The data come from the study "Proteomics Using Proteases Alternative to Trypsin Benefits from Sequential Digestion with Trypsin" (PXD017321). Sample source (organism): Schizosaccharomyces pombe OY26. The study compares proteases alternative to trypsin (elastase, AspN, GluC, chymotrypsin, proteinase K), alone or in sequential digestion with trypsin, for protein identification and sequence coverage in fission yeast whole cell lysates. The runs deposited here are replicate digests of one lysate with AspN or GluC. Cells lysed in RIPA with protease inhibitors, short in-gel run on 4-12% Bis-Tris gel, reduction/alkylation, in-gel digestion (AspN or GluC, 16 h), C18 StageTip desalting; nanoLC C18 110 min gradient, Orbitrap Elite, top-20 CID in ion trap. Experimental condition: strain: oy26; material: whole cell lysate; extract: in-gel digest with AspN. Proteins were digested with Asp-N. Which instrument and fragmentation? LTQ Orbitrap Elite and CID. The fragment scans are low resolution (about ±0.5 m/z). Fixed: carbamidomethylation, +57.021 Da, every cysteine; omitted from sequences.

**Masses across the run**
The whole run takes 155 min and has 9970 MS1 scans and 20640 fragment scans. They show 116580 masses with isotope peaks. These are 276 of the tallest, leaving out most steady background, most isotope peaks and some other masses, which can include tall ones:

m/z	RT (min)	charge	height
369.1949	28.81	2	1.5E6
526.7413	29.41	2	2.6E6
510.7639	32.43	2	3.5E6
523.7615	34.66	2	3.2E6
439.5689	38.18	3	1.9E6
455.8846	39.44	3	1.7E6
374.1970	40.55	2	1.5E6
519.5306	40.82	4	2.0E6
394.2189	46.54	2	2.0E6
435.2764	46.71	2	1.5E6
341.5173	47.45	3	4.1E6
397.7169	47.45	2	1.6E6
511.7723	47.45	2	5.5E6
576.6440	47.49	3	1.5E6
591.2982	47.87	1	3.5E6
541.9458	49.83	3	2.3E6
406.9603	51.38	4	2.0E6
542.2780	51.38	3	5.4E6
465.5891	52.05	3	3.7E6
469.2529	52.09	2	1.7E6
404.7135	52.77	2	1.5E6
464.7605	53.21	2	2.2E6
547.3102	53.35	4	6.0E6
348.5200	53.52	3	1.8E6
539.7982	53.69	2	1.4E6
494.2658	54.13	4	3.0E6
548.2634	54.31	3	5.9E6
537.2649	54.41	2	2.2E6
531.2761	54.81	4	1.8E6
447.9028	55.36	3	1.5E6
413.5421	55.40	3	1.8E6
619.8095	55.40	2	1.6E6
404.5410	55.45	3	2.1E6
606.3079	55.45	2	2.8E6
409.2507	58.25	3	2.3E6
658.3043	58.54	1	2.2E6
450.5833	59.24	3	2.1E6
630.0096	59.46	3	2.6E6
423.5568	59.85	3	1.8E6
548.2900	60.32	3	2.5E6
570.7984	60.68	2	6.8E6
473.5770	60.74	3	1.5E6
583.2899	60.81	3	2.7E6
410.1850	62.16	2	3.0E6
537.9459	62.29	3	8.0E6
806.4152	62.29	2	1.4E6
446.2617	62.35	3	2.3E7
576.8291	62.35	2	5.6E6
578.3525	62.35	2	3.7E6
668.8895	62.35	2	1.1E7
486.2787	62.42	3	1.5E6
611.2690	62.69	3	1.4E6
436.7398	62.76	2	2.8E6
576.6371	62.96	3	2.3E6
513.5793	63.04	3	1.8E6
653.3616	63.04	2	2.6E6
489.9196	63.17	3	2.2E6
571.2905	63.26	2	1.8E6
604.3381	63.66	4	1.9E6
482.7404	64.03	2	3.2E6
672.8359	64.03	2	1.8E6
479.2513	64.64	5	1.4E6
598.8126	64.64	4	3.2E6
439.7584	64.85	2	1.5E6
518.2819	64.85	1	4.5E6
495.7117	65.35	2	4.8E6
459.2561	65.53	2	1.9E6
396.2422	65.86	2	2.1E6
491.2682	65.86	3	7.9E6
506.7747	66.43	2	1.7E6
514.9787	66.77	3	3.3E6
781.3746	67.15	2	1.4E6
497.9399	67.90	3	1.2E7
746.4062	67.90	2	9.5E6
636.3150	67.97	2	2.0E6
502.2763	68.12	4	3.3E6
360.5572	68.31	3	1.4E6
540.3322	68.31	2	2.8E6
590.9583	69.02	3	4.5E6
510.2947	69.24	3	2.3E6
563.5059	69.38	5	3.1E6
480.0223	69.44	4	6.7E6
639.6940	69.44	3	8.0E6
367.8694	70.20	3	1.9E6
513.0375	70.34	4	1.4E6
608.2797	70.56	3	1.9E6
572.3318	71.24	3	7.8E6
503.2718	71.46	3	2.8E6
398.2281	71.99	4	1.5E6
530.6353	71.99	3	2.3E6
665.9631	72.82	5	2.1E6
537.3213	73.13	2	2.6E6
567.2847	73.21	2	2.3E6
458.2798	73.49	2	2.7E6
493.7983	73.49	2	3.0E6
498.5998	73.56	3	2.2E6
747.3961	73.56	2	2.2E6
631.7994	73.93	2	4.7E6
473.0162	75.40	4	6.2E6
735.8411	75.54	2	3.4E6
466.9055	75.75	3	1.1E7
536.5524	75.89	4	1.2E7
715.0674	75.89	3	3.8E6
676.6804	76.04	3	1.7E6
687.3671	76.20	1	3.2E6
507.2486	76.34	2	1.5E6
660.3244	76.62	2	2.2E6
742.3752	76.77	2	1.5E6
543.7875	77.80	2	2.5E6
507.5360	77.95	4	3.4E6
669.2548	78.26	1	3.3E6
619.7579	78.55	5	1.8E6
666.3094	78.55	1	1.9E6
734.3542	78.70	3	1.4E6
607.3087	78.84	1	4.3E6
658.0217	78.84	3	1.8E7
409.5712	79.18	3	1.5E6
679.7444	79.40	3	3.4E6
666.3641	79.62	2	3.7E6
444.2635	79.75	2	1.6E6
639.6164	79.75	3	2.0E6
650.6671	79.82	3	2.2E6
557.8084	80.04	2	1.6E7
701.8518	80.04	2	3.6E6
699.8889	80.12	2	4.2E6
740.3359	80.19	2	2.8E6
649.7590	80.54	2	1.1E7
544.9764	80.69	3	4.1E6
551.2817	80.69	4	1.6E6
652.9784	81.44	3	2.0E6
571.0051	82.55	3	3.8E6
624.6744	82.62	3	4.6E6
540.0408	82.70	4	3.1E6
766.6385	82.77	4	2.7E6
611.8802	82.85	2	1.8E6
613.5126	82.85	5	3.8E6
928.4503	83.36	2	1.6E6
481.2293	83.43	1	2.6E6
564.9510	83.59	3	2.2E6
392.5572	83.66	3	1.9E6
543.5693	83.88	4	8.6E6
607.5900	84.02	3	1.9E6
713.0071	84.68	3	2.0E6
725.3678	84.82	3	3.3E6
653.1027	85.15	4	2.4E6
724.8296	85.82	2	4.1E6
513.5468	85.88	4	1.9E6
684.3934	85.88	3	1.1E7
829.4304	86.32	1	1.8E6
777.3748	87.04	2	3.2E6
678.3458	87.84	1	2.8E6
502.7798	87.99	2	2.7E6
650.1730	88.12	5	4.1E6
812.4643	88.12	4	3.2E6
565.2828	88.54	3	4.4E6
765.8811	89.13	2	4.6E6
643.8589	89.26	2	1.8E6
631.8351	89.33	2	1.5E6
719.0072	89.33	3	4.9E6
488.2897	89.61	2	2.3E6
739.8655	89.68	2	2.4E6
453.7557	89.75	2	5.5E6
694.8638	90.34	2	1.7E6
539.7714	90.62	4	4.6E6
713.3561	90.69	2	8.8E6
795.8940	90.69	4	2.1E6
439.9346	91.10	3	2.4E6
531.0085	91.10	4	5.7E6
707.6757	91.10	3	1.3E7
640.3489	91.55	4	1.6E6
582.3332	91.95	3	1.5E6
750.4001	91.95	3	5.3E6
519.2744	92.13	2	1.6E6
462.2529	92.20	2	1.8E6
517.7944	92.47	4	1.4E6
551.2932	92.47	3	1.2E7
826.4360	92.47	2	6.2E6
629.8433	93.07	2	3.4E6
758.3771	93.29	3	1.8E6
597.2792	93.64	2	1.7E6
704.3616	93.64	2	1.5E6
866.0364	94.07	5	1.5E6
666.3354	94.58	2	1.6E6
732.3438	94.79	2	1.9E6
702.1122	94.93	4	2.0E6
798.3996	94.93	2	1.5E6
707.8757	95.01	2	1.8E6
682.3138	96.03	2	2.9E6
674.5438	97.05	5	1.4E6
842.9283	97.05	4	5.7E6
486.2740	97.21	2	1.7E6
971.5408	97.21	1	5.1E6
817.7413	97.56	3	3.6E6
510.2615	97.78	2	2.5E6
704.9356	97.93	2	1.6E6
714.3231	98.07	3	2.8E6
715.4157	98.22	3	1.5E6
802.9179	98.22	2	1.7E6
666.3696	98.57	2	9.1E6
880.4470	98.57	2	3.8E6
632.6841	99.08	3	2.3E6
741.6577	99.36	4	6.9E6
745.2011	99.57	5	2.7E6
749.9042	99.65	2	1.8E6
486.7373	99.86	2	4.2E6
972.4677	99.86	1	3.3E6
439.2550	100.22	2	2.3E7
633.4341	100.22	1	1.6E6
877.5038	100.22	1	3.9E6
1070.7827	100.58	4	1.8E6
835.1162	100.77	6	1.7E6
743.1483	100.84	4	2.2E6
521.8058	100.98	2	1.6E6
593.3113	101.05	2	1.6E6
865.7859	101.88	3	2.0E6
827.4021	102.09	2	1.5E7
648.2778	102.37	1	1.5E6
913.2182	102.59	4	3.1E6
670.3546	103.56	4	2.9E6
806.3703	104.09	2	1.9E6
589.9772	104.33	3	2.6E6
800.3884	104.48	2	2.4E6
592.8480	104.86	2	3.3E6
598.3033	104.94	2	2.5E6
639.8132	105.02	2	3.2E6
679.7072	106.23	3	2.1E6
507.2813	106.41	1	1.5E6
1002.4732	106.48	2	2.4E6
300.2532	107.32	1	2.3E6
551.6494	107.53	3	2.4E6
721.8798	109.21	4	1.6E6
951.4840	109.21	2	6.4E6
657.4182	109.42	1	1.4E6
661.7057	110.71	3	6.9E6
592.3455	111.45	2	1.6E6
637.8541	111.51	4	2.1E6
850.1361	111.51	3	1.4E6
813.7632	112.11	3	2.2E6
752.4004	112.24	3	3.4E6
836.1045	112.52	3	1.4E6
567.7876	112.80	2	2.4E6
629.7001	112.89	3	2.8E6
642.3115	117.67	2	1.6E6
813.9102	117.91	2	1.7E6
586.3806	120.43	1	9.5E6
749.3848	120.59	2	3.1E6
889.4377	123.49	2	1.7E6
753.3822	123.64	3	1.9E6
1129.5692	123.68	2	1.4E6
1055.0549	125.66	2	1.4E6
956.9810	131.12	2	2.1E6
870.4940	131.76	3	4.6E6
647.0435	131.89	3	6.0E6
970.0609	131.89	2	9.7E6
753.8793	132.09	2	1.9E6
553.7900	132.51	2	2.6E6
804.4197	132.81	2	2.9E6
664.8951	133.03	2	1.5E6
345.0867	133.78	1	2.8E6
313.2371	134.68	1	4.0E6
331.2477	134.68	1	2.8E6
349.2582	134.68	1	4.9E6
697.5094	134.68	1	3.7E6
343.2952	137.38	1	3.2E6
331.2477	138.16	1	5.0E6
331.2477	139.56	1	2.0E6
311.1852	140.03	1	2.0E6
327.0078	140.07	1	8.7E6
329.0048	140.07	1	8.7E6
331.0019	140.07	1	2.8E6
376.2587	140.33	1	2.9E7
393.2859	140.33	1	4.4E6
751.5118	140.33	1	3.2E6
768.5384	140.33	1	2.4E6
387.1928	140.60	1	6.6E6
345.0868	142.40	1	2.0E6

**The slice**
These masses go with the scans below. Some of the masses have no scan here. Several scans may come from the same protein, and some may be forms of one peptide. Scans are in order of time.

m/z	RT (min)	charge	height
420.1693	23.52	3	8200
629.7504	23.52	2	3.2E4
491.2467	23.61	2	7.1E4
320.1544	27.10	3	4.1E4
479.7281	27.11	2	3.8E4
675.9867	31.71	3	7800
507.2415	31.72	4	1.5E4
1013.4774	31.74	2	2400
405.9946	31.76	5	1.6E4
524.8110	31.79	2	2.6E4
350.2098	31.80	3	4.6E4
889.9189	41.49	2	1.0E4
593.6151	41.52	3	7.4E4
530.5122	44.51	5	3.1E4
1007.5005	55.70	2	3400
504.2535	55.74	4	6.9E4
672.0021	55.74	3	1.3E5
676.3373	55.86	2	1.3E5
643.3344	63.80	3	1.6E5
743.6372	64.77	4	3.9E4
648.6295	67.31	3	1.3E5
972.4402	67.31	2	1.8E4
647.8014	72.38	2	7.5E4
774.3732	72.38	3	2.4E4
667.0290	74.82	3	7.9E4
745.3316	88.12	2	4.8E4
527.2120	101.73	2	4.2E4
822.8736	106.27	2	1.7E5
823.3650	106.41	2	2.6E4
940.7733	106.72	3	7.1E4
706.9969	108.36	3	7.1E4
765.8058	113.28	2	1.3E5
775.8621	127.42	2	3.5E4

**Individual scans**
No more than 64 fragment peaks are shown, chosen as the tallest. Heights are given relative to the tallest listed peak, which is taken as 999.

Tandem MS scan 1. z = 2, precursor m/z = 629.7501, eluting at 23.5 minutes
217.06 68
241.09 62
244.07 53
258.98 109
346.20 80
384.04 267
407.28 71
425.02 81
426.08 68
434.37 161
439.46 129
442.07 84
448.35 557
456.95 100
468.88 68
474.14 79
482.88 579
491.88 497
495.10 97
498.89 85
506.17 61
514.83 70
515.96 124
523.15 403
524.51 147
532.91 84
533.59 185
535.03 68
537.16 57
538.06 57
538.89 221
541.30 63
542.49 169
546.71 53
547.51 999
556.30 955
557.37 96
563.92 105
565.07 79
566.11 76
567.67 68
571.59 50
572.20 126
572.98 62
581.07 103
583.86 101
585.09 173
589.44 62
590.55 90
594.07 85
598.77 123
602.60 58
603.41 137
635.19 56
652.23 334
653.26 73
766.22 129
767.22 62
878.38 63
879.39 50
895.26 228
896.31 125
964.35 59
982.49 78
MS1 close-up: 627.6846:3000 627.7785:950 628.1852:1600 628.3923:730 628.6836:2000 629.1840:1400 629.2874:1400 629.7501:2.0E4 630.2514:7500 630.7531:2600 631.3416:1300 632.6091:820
Explained peaks: y9^2 (572.20); b4 (523.15); b5 +E (652.23); b6 +N (766.22); b7 +E (895.26); b7^2 (448.35); b8 +S (982.49); b8^2 (491.88); b9^2 +E (556.30); y2-H2O (258.98); b4-NH3 (506.17); b5-NH3 (635.19); b7-NH3 (878.38); b8-H2O (964.35); a2 (244.07); a4 (495.10); b5 isotope (653.26); b6 isotope (767.22); b7 isotope (896.31)
Peptide: DRNHENESEE
Match probability: 0.99
Protein: Sterol 24-C-methyltransferase erg6 (erg6, O14321)

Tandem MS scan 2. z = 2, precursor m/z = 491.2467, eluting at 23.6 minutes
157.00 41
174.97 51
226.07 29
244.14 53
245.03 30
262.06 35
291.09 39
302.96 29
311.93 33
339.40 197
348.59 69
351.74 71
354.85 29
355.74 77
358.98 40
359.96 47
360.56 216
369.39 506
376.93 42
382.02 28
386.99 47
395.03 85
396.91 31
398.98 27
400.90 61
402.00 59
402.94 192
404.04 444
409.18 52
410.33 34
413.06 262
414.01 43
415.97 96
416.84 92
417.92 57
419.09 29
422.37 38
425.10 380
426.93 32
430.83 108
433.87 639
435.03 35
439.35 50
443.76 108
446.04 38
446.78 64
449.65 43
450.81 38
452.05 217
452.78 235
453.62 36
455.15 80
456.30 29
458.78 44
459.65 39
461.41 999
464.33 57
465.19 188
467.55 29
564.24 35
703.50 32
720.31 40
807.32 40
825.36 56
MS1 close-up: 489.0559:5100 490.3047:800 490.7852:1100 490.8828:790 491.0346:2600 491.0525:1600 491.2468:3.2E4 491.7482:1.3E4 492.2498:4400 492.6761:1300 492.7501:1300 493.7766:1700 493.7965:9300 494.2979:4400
Explained peaks: y1 +R (174.97); y2 +S (262.06); y5^2 +YRR (369.39); y6^2 +E (433.87); b4 (564.24); b6 +RS (807.32); b6^2 (404.04); y2-H2O (244.14)
Peptide: DEYRRSR
Match probability: 0.70
Other candidates: RDEYRRS (0.10); anything else (0.20)
More than one sequence is compatible with the scan.
Protein: Pre-mRNA-splicing factor srp2 (srp2, P78814), if the peptide is right

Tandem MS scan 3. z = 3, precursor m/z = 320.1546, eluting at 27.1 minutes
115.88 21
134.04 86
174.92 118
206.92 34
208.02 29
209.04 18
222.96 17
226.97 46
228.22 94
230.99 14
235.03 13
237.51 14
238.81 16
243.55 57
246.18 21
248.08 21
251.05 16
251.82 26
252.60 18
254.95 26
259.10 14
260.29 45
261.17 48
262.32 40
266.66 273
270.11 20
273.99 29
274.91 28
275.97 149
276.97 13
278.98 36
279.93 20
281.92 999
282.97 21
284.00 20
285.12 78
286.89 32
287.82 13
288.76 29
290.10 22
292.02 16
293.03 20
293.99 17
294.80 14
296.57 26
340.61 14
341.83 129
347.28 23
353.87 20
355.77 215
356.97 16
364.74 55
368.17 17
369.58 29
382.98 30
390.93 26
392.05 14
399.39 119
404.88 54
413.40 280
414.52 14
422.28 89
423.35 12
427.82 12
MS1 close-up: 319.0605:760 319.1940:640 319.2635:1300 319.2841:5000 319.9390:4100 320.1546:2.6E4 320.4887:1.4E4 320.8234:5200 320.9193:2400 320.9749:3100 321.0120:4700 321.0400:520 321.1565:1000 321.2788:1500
Explained peaks: y1 +D (134.04); y6^2 (422.28); y6^3 (281.92); b6^3 or y6-H2O^3 (275.97); b6^2 or y6-H2O^2 (413.40)
Peptide: DYRRPHD
Match probability: 0.90
Protein: Pre-mRNA-splicing factor srp2 (srp2, P78814)

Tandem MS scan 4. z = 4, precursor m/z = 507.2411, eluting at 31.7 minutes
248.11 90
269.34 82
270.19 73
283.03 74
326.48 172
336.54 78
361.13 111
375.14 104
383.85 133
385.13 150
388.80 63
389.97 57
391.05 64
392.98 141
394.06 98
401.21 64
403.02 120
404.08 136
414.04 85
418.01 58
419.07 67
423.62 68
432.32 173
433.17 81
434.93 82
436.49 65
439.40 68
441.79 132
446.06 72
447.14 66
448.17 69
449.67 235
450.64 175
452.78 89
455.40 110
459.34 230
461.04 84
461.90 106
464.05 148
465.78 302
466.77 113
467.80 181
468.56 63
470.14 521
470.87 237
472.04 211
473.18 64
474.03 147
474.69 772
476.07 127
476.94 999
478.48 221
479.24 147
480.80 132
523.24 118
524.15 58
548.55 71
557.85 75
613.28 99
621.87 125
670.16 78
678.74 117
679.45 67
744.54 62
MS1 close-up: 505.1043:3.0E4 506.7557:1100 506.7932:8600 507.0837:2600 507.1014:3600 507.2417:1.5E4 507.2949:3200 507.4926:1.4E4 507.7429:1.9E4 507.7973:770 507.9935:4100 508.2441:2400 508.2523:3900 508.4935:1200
Explained peaks: b4 (523.24); b6^2 +EN (383.85)
Peptide: DRNHENESEEDRARRI
Match probability: 0.90
Protein: Sterol 24-C-methyltransferase erg6 (erg6, O14321)

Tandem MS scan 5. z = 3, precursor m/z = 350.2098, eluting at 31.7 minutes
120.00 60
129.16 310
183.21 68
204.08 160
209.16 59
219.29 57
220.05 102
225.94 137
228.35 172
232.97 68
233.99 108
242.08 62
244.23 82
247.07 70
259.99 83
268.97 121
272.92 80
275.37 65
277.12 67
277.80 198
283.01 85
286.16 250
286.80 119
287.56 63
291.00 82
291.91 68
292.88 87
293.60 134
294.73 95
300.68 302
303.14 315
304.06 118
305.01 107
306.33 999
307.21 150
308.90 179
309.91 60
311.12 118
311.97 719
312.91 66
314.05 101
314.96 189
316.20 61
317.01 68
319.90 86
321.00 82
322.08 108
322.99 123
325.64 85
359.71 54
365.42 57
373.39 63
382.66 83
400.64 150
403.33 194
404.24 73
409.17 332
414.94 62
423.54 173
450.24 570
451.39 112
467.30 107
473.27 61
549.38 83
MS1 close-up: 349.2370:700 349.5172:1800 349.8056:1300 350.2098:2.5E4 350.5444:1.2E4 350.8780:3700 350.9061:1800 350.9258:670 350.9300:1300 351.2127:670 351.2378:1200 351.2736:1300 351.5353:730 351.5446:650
Explained peaks: y2 +KG (204.08); y3 +V (303.14); y4 +F (450.24); y5 +V (549.38); y5^2 (275.37); y7^2 +KQ (403.33); y8^2 +K (467.30); y8^3 (311.97); b2 +DK (244.23); b5^2 +KQV (300.68); b7^2 +FV (423.54); y4^2 or b2-H2O (225.94); imm. F (120.00); y4 isotope (451.39)
Peptide: DKKQVFVKG
Match probability: 0.99
Protein: Sterol 24-C-methyltransferase erg6 (erg6, O14321)

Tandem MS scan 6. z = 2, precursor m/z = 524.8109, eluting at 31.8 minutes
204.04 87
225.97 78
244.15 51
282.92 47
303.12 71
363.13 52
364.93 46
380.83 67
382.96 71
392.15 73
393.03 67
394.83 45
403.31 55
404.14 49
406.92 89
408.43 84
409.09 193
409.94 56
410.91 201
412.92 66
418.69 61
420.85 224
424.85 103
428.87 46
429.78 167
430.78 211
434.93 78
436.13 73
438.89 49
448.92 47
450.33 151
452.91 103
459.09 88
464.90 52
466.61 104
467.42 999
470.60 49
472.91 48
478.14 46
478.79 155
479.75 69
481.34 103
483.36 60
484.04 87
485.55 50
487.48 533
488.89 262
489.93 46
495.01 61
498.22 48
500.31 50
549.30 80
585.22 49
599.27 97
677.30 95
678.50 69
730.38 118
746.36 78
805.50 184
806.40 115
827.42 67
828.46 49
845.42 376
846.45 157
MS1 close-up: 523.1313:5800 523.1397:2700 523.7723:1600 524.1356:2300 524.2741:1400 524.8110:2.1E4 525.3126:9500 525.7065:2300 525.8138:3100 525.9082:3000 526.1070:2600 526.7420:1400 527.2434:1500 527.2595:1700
Same neutral mass as scan 5, at another charge and at about the same time. The peaks in common include scan 5's b2, y2, y3, y4, y5 and y8^2.
Explained peaks: y2 +KG (204.04); y3 +V (303.12); y4 +F (450.33); y5 +V (549.30); y6 +Q (677.30); y7 +K (805.50); y8^2 +K (467.42); b2 +DK (244.15); b4 +KQ (500.31); b5 +V (599.27); b6 +F (746.36); b7 +V (845.42); b8^2 +K (487.48); b2-H2O (225.97); b7-H2O (827.42); y7 isotope (806.40); b7 isotope (846.45)
Peptide: DKKQVFVKG
Match probability: 0.99
Protein: Sterol 24-C-methyltransferase erg6 (erg6, O14321)

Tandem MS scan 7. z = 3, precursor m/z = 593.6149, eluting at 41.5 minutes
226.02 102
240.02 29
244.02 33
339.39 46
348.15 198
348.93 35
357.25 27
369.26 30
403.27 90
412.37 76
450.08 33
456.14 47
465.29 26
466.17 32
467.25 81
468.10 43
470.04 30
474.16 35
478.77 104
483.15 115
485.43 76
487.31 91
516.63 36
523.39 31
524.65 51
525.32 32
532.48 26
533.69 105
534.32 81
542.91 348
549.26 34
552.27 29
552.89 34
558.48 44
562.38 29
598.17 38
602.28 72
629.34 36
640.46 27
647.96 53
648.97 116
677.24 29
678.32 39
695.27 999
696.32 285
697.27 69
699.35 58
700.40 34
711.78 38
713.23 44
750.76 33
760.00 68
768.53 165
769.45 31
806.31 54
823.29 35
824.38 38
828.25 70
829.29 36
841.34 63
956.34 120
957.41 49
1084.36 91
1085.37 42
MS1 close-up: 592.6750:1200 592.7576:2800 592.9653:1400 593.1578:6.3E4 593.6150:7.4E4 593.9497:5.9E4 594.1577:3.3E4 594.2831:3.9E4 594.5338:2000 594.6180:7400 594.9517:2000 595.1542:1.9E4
Explained peaks: y5 (598.17); y6 +P (695.27); y6^2 (348.15); y7 +Q (823.29); y11^2 (648.97); y14^2 +PAA (768.53); b2 +DK (244.02); b5 +PAA (483.15); b7 +SE (699.35); b8 +E (828.25); b9 +Q (956.34); b9^2 (478.77); b10 +Q (1084.36); b10^2 (542.91); y6-H2O (677.24); y7-NH3 (806.31); b2-H2O (226.02); b5-NH3 (466.17); b10-H2O^2 (533.69); y8-H2O^2 or y4-H2O (467.25); y6 isotope (696.32); b7 isotope (700.40); b8 isotope (829.29); b9 isotope (957.41); b10 isotope (1085.37)
Peptide: DKPAASEEQQPLQNHS
Match probability: 0.99
Protein: Pre-mRNA-splicing factor srp2 (srp2, P78814)

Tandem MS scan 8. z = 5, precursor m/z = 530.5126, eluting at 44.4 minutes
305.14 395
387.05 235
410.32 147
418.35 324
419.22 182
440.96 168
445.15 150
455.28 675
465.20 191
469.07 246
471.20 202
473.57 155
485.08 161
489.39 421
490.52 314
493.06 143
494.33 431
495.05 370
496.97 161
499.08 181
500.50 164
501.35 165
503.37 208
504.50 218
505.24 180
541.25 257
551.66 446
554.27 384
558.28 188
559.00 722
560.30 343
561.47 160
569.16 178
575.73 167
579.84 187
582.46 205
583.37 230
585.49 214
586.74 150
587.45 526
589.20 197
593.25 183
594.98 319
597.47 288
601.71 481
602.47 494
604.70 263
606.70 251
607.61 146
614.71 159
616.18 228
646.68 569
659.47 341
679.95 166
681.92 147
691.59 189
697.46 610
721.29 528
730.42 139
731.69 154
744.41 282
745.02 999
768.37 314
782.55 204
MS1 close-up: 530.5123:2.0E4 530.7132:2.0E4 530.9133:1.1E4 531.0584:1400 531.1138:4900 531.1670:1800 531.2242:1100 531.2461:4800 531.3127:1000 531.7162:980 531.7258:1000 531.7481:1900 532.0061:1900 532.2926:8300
Explained peaks: y3 +ASK (305.14); y4 +I (418.35); y5 +A (489.39); y6 +A (560.30); y8 +GL (730.42); y14^2 (679.95); y6 isotope (561.47)
Peptide: DQVLSRRLHGKAAEKKTGLAAIASK
Match probability: 0.90
Protein: Sterol 24-C-methyltransferase erg6 (erg6, O14321)

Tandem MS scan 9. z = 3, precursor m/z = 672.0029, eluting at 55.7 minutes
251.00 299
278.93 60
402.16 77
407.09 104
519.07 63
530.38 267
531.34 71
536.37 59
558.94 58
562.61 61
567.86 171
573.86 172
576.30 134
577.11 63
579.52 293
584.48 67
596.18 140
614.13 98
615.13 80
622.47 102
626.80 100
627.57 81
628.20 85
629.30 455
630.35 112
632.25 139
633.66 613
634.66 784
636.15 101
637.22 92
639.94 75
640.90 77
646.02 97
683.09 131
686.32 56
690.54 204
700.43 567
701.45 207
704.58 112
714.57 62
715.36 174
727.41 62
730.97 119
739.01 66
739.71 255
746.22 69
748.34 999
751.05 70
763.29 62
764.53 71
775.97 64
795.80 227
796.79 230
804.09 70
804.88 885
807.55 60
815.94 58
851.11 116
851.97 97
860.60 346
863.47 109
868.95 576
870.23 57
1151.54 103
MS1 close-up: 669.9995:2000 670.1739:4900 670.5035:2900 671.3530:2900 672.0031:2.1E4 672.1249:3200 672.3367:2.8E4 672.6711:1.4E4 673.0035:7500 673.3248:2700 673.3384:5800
Explained peaks: y3 +RNL (402.16); y4 +K (530.38); y5 +V (629.30); y6 +A (700.43); y7 +Y (863.47); y10^2 +CNN (626.80); y11^2 +R (704.58); y12^2 +S (748.34); y13^2 +I (804.88); y14^2 +Q (868.95); y14^3 (579.52); y15^3 +Y (633.66); b2 +DY (278.93); b3 +Q (407.09); b6 +ISR (763.29); b8^2 +CN (519.07); b9 +N (1151.54); b9^2 (576.30); y12-H2O^2 (739.01); a2 (251.00); y4 isotope (531.34); y5 isotope (630.35); y6 isotope (701.45)
Peptide: DYQISRCNNYAVKRNL
Match probability: 0.99
Protein: Sterol 24-C-methyltransferase erg6 (erg6, O14321)

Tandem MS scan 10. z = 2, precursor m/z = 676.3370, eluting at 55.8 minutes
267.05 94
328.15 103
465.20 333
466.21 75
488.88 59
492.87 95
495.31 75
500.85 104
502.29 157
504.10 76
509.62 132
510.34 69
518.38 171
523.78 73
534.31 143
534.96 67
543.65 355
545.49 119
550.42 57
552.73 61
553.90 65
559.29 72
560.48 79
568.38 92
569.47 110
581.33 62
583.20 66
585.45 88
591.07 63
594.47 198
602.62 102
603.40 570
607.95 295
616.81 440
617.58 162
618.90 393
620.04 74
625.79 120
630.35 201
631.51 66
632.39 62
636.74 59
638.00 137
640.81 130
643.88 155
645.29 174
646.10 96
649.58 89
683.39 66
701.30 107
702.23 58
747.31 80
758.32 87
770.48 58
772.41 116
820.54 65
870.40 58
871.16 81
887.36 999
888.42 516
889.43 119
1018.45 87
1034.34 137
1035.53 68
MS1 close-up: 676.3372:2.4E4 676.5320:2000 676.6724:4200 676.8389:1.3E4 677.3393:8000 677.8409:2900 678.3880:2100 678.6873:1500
Explained peaks: y2 +FT (267.05); y4 +PT (465.20); y10^2 (569.47); y11^2 +V (618.90); b4 (502.29); b5 +K (630.35); b6 +A (701.30); b7 +G (758.32); b8 +E (887.36); b9^2 +P (492.87); b11^2 +TF (616.81); b3-H2O (328.15); b6-H2O (683.39); b8-NH3 (870.40); y4 isotope (466.21); b5 isotope (631.51); b6 isotope (702.23); b8 isotope (888.42)
Peptide: DVMRKAGEPTFT
Match probability: 0.99
Protein: Pre-mRNA-splicing factor srp2 (srp2, P78814)

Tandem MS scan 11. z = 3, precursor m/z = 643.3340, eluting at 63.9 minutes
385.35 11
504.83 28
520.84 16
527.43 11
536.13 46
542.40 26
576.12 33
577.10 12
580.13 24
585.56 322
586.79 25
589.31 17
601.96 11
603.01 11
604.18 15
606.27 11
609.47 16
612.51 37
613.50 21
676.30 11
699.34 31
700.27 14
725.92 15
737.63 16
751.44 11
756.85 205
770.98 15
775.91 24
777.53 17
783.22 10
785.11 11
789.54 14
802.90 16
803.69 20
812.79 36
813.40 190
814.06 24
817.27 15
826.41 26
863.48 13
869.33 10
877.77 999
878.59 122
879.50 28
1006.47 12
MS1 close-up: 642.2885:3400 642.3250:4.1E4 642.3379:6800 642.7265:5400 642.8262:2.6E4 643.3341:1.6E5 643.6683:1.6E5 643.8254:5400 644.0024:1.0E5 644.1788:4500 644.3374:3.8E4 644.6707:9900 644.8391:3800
Explained peaks: y15^3 (576.12); b12^2 (699.34); b13^2 +N (756.85); b14^2 +I (813.40); b15^2 +E (877.77); b15^3 (585.56)
Peptide: DSSIPKHREIAYNIEVG
Match probability: 0.90
Protein: Sterol 24-C-methyltransferase erg6 (erg6, O14321)

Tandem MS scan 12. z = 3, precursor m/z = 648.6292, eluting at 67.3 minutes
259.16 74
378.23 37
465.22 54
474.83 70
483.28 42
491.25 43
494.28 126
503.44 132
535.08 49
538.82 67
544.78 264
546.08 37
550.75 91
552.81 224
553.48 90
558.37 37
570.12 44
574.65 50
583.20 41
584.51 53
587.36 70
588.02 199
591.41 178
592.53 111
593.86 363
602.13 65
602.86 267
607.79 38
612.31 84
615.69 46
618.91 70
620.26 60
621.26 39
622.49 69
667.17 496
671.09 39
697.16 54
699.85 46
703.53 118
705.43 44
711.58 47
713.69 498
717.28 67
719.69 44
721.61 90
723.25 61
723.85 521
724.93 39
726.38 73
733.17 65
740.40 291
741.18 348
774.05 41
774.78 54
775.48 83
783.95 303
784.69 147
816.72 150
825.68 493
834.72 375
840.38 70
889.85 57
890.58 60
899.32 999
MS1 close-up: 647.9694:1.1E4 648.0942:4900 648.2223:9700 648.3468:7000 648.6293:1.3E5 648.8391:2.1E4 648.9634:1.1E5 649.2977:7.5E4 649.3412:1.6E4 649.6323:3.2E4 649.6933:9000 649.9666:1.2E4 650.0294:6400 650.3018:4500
Explained peaks: y3 +TEE (378.23); y4 +S (465.22); y5 +F (612.31); y6 +E (741.18); y7 +V (840.38); b9^2 (474.83); b10^2 +G (503.44); b11^2 +V (552.81); b13^2 +VE (667.17); b14^2 +F (740.40); b15^2 +S (783.95); b16^2 +T (834.72); b17^2 +E (899.32); b16-H2O^2 (825.68); b10-H2O^2 or b14^3 (494.28)
Peptide: DAHRENPGAGVVEFSTEE
Match probability: 0.99
Protein: Pre-mRNA-splicing factor srp2 (srp2, P78814)

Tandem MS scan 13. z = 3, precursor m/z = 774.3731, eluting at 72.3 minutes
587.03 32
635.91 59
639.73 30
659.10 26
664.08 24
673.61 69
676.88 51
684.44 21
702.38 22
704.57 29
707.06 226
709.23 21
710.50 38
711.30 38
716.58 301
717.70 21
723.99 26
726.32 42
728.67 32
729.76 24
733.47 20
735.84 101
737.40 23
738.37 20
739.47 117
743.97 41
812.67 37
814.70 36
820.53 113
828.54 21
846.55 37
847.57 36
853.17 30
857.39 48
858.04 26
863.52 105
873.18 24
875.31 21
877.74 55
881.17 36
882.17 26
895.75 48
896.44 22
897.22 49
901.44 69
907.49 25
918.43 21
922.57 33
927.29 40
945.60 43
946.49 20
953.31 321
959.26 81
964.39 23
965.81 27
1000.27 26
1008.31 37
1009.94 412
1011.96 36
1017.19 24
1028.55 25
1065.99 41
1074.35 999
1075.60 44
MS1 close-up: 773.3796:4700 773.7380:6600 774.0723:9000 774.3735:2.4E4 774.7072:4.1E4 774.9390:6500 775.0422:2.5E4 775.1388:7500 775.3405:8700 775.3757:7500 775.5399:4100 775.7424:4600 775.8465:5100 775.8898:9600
Relative to scan 11, the neutral mass is about 393.12 Da heavier. Shifted by that mass, divided by the ion's charge: scan 11's b13^2 to 953.31 (b16^2 here), b14^2 to 1009.94 (b17^2 here), b15^2 to 1074.35 (b18^2 here), b15^3 to 716.58 (b18^3 here).
Explained peaks: y15^2 (863.52); b16^2 (953.31); b17^2 +I (1009.94); b18^2 +E (1074.35); b18^3 (716.58)
Peptide: DDYDSSIPKHREIAYNIEVG
Match probability: 0.65
Other candidates: anything else (0.35)
Protein: Sterol 24-C-methyltransferase erg6 (erg6, O14321), if the peptide is right

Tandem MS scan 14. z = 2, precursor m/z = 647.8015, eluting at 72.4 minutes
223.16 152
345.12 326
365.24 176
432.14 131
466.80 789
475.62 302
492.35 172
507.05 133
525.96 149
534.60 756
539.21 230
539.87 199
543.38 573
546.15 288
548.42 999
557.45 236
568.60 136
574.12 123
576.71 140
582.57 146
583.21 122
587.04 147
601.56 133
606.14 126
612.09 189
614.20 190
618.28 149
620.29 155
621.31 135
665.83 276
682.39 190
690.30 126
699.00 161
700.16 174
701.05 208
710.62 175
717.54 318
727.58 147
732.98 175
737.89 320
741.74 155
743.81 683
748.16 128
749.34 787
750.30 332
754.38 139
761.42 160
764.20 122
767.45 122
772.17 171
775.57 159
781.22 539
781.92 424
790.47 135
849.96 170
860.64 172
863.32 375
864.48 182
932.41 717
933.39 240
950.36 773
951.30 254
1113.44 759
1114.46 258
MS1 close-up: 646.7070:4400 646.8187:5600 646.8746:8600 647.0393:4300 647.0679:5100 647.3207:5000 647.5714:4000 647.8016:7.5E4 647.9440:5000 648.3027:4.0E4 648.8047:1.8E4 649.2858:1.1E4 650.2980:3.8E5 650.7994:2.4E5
Explained peaks: y2 +YY (345.12); y3 +S (432.14); y4 +N (546.15); b7 (749.34); b8 +N (863.32); b9 +S (950.36); b9^2 (475.62); b10 +Y (1113.44); b9-H2O (932.41); b7 isotope (750.30); b8 isotope (864.48); b9 isotope (951.30); b10 isotope (1114.46)
Peptide: DGYKSVVNSYY
Match probability: 0.90
Protein: Sterol 24-C-methyltransferase erg6 (erg6, O14321)

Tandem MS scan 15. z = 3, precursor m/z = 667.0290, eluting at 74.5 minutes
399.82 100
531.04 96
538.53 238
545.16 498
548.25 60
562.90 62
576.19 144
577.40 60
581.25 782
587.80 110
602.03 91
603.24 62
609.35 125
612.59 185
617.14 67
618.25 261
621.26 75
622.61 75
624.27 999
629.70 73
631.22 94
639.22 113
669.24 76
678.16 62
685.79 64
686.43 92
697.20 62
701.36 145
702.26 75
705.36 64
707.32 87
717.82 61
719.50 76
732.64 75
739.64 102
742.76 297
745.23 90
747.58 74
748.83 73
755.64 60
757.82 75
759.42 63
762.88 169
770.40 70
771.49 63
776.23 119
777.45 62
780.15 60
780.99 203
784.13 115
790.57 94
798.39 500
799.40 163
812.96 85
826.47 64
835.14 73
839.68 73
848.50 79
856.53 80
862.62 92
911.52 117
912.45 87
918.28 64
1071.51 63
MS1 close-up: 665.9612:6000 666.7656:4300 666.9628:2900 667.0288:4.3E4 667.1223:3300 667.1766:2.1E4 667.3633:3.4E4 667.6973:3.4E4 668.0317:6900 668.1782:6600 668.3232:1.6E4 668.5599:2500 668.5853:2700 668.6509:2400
Explained peaks: y6 (701.36); y7 +P (798.39); y7^2 (399.82); y8 +I (911.52); y10^2 +GR (562.90); y11^2 +V (612.59); y12^2 +F (685.79); y13^2 +L (742.76); y15^3 +TR (581.25); y16^3 +E (624.27); b6 (776.23); b9^2 +VGR (545.16); b13^2 (762.88); b15^2 +AT (848.50); b6-NH3 (759.42); b16^3 or y16-H2O^3 (618.25); y6 isotope (702.26); y7 isotope (799.40); y8 isotope (912.45)
Peptide: (+42.01)-SETRLFVGRIPPQATRE
Match probability: 0.99
Protein: Pre-mRNA-splicing factor srp2 (srp2, P78814)

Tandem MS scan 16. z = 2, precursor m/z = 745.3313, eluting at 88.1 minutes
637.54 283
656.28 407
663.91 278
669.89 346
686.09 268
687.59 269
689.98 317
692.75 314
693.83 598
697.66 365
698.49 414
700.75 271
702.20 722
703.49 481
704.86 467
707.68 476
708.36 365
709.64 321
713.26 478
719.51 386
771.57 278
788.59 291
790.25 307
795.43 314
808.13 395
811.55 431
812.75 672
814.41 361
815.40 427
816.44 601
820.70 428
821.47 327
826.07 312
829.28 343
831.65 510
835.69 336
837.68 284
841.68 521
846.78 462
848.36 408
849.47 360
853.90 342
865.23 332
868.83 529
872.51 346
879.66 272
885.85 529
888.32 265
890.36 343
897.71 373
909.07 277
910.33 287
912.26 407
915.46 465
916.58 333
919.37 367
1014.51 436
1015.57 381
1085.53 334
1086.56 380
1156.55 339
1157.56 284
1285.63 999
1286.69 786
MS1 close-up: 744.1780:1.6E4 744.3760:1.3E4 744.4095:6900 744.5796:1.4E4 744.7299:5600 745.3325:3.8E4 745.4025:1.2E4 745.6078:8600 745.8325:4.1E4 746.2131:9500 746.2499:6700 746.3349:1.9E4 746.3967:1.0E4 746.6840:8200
Explained peaks: y6 (703.49); b10 (915.46); b11 +V (1014.51); b12 +A (1085.53); b13 +A (1156.55); b14 +E (1285.63); b10 isotope (916.58); b13 isotope (1157.56); b14 isotope (1286.69)
Peptide: DVGNGSAEGQVAAEW
Match probability: 0.90
Protein: Pre-mRNA-splicing factor srp2 (srp2, P78814)

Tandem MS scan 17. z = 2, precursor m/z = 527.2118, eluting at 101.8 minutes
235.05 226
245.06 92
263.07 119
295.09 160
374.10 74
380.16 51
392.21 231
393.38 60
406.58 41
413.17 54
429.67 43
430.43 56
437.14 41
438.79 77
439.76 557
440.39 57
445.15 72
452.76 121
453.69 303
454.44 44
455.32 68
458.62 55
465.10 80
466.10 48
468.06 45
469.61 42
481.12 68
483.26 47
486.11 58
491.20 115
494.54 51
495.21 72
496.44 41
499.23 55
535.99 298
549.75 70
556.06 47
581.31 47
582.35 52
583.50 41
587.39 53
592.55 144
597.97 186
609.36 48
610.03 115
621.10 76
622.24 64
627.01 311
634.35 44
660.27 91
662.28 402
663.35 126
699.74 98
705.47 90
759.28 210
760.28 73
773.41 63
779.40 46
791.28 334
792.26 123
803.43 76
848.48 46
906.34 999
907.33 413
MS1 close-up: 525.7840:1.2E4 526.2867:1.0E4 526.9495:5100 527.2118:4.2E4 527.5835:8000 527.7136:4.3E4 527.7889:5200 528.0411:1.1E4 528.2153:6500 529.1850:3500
Explained peaks: y2 +FE (295.09); y3 +P (392.21); y5 +HM (660.27); y6 +M (791.28); b2 +DF (263.07); b5 +MHM (662.28); b6 +P (759.28); b7 +F (906.34); b7^2 (453.69); b2-H2O (245.06); a2 (235.05); y3 isotope (393.38); b5 isotope (663.35); b6 isotope (760.28); y6 isotope (792.26); b7 isotope (907.33)
Peptide: DFMHMPFE
Match probability: 0.99
Protein: Sterol 24-C-methyltransferase erg6 (erg6, O14321)

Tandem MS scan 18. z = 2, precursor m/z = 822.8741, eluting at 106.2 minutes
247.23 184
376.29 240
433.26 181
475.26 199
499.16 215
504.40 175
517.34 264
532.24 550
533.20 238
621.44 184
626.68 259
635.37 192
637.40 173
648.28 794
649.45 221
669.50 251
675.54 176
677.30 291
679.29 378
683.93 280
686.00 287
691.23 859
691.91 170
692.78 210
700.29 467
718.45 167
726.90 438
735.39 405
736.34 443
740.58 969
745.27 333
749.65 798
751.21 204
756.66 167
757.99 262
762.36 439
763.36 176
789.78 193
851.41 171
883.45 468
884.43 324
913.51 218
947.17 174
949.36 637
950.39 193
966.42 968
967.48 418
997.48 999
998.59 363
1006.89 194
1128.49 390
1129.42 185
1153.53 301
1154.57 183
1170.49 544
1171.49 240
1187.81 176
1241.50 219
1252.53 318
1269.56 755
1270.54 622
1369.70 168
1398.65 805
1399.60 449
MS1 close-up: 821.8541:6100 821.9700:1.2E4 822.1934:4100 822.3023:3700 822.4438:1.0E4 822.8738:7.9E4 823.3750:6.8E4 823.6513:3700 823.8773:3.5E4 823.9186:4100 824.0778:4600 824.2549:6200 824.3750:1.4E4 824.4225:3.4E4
Explained peaks: y2 +VE (247.23); y4 +VE (475.26); y6 +GF (679.29); y8 +GF (883.45); y9 +N (997.48); y10 +M (1128.49); y11 +L (1241.50); y12 +K (1369.70); b4 (517.34); b5 +M (648.28); b6 +N (762.36); b8 +GF (966.42); b10 +GF (1170.49); b11 +V (1269.56); b11^2 (635.37); b12 +E (1398.65); b4-H2O (499.16); b6-NH3 (745.27); b8-NH3 (949.36); b11-NH3 (1252.53); y3 or a3 (376.29); b5 isotope (649.45); b6 isotope (763.36); y8 isotope (884.43); b8-NH3 isotope (950.39); b8 isotope (967.48); y9 isotope (998.59); y10 isotope (1129.42); b10 isotope (1171.49); b11 isotope (1270.54); b12 isotope (1399.60)
Peptide: DCKLMNGFGFVEVE
Match probability: 0.98
Protein: Pre-mRNA-splicing factor srp2 (srp2, P78814)

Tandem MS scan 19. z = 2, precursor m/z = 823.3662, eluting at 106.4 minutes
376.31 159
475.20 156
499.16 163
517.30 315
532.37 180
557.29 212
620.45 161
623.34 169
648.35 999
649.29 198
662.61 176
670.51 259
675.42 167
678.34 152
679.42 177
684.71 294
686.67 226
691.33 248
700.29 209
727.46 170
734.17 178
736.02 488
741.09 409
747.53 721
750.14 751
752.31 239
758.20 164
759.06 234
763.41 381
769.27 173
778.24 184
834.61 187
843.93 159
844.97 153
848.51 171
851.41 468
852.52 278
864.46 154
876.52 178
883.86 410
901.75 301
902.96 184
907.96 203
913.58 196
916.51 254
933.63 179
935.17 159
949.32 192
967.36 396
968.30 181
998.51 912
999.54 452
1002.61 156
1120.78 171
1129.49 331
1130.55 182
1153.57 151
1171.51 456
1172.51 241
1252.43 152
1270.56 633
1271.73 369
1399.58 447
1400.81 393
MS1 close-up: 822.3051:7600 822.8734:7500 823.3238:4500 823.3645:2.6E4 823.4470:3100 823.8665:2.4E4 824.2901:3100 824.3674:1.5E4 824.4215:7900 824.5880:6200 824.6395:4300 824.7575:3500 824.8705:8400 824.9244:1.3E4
Compared with scan 18, the neutral mass is about 0.98 Da heavier. Shared peaks include that scan's b4, b5, y4 and y6.
Explained peaks: y4 (475.20); y6 +GF (679.42); y9 +N(+0.98)GF (998.51); y10 +M (1129.49); b4 (517.30); b5 +M (648.35); b6 +N(+0.98) (763.41); b8 +GF (967.36); b10 +GF (1171.51); b11 +V (1270.56); b12 +E (1399.58); b12^2 (700.29); b13^2 +V (750.14); b10-H2O (1153.57); y3 or a3 (376.31); b5 isotope (649.29); b8 isotope (968.30); y9 isotope (999.54); y10 isotope (1130.55); b10 isotope (1172.51); b11 isotope (1271.73)
Peptide: DCKLMN(+0.98)GFGFVEVE
Match probability: 0.99
Protein: Pre-mRNA-splicing factor srp2 (srp2, P78814)

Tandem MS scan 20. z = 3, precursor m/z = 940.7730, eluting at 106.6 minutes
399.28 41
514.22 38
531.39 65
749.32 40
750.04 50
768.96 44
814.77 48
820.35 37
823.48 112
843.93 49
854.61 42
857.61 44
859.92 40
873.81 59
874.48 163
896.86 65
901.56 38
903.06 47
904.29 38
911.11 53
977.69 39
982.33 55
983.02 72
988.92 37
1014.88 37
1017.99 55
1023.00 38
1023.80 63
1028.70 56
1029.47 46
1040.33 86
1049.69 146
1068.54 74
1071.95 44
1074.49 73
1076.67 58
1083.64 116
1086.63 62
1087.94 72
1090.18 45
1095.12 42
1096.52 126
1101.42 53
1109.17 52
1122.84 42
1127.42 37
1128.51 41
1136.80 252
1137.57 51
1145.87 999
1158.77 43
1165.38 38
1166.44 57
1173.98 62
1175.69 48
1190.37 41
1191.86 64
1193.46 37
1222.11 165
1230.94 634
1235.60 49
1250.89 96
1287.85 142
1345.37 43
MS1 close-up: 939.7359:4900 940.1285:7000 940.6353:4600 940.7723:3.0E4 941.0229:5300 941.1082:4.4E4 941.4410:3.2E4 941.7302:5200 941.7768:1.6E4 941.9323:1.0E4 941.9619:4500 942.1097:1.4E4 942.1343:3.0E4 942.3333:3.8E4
Explained peaks: y5 (531.39); y10 (1074.49); y11 +T (1175.69); b15^2 (750.04); b16^2 +F (823.48); b22^2 (1145.87); b24^2 +GL (1230.94); b25^2 +N (1287.85); b22-H2O^2 (1136.80)
Peptide: DVGCGVGGPAREITEFTGCNLVGLNNN
Match probability: 0.90
Protein: Sterol 24-C-methyltransferase erg6 (erg6, O14321)

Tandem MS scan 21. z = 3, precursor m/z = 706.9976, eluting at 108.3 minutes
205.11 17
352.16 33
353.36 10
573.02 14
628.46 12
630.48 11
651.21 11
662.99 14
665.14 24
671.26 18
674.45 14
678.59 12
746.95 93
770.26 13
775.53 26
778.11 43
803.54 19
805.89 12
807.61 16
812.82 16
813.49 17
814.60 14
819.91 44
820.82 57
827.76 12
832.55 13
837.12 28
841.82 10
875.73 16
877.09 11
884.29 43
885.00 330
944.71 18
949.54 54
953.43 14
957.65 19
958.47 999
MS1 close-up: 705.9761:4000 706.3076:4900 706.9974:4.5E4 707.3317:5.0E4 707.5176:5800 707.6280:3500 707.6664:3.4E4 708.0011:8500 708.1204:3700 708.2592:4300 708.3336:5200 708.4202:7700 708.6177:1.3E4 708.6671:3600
Explained peaks: y2 +FW (352.16); b11^2 (665.14); b13^2 +YF (819.91); b14^2 +E (884.29); y2 isotope (353.36)
Peptide: DVDEQSRKLQEYFEFW
Match probability: 0.99
Protein: Sterol 24-C-methyltransferase erg6 (erg6, O14321)

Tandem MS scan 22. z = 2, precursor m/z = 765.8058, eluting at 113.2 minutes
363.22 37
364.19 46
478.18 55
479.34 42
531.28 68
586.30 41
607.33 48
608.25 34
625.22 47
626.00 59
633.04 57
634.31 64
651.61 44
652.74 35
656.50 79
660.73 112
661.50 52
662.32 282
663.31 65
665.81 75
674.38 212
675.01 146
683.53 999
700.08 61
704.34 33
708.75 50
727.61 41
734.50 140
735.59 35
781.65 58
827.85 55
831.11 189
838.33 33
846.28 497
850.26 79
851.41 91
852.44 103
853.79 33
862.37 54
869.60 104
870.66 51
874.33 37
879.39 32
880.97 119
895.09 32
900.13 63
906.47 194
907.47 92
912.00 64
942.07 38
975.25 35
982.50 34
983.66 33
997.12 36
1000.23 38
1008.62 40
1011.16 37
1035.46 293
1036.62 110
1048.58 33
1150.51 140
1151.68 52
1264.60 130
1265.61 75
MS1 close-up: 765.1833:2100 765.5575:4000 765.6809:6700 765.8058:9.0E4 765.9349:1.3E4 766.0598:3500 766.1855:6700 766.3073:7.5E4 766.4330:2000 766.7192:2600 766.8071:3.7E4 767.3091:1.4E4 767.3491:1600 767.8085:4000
Relative to scan 17, the neutral mass is about 477.19 Da heavier. Recurring here: scan 17's b5 and b7. Moved by the same mass: that scan's y3 to 869.60 (y7 here).
Explained peaks: y5 (625.22); y7 +PF (869.60); b4 (531.28); b5 +M (662.32); b7 +PF (906.47); b8 +E (1035.46); b9 +D (1150.51); b10 +N (1264.60); b11^2 +T (683.53); y3-H2O (363.22); y3-NH3 (364.19); y4-H2O (478.18); y5-H2O (607.33); y7-H2O (851.41); y7-NH3 (852.44); y8-H2O (982.50); b11-H2O^2 (674.38); a5 (634.31); b5 isotope (663.31); y7 isotope (870.66); b7 isotope (907.47); b8 isotope (1036.62); b9 isotope (1151.68); b10 isotope (1265.61)
Peptide: DFMHMPFEDNTF
Match probability: 0.99
Protein: Sterol 24-C-methyltransferase erg6 (erg6, O14321)

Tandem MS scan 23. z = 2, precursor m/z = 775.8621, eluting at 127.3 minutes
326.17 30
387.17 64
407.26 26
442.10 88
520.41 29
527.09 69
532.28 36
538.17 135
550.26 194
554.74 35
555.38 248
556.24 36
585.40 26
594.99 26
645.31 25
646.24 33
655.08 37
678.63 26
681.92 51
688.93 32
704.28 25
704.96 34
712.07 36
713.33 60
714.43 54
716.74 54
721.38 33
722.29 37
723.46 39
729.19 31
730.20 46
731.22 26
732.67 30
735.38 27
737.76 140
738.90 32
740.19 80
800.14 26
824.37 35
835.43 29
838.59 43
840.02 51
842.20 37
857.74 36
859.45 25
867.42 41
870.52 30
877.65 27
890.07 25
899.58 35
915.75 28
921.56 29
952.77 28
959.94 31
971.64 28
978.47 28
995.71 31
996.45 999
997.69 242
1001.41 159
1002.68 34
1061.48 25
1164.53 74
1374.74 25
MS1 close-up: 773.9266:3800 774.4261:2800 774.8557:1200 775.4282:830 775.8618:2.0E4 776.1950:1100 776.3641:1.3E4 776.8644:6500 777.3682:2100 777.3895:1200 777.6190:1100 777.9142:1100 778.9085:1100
Explained peaks: y4 (387.17); y5 +Y (550.26); y6 +Y (713.33); y8 +PW (996.45); b4 (442.10); b5 +L (555.38); b8 +PWY (1001.41); b9 +Y (1164.53); b11 +PL (1374.74); y5-H2O (532.28); y8-H2O (978.47); b5-NH3 (538.17); b5 isotope (556.24)
Peptide: DNPDLPWYYPLTG
Match probability: 0.99
Protein: Sterol 24-C-methyltransferase erg6 (erg6, O14321)

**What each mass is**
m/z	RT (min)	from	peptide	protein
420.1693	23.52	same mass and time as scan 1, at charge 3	DRNHENESEE	erg6
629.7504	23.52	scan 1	DRNHENESEE	erg6
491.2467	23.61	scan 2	DEYRRSR (uncertain)	srp2, if the peptide is right
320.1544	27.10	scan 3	DYRRPHD	srp2
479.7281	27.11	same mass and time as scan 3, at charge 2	DYRRPHD	srp2
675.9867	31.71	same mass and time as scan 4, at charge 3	DRNHENESEEDRARRI	erg6
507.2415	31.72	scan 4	DRNHENESEEDRARRI	erg6
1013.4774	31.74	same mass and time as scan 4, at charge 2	DRNHENESEEDRARRI	erg6
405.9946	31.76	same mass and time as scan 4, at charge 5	DRNHENESEEDRARRI	erg6
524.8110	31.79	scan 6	DKKQVFVKG	erg6
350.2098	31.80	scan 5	DKKQVFVKG	erg6
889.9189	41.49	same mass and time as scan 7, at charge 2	DKPAASEEQQPLQNHS	srp2
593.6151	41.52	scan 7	DKPAASEEQQPLQNHS	srp2
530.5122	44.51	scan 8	DQVLSRRLHGKAAEKKTGLAAIASK	erg6
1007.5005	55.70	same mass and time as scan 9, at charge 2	DYQISRCNNYAVKRNL	erg6
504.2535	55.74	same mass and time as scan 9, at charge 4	DYQISRCNNYAVKRNL	erg6
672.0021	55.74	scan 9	DYQISRCNNYAVKRNL	erg6
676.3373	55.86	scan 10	DVMRKAGEPTFT	srp2
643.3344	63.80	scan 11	DSSIPKHREIAYNIEVG	erg6
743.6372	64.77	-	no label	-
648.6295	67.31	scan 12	DAHRENPGAGVVEFSTEE	srp2
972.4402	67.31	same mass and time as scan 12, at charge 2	DAHRENPGAGVVEFSTEE	srp2
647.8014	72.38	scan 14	DGYKSVVNSYY	erg6
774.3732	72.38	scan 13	DDYDSSIPKHREIAYNIEVG (uncertain)	erg6, if the peptide is right
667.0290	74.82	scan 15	(+42.01)-SETRLFVGRIPPQATRE	srp2
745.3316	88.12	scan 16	DVGNGSAEGQVAAEW	srp2
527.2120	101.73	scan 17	DFMHMPFE	erg6
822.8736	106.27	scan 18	DCKLMNGFGFVEVE	srp2
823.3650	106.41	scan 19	DCKLMN(+0.98)GFGFVEVE	srp2
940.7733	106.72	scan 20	DVGCGVGGPAREITEFTGCNLVGLNNN	erg6
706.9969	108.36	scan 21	DVDEQSRKLQEYFEFW	erg6
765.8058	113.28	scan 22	DFMHMPFEDNTF	erg6
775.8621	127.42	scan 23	DNPDLPWYYPLTG	erg6

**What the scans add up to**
- Scans 1, 4, 5, 6, 8, 9, 11, 14, 17, 20, 21, 22 and 23: 12 peptides of Sterol 24-C-methyltransferase erg6 (erg6, O14321). These scans cover residues 12-79, 130-193, 237-253 and 286-298 of its 378 residues. Scan 13 may belong here too.
- Scans 3, 7, 10, 12, 15, 16, 18 and 19: 7 peptides of Pre-mRNA-splicing factor srp2 (srp2, P78814). These scans cover residues 2-18, 32-45, 116-145, 249-255 and 335-365 of its 365 residues. Scan 2 may belong here too.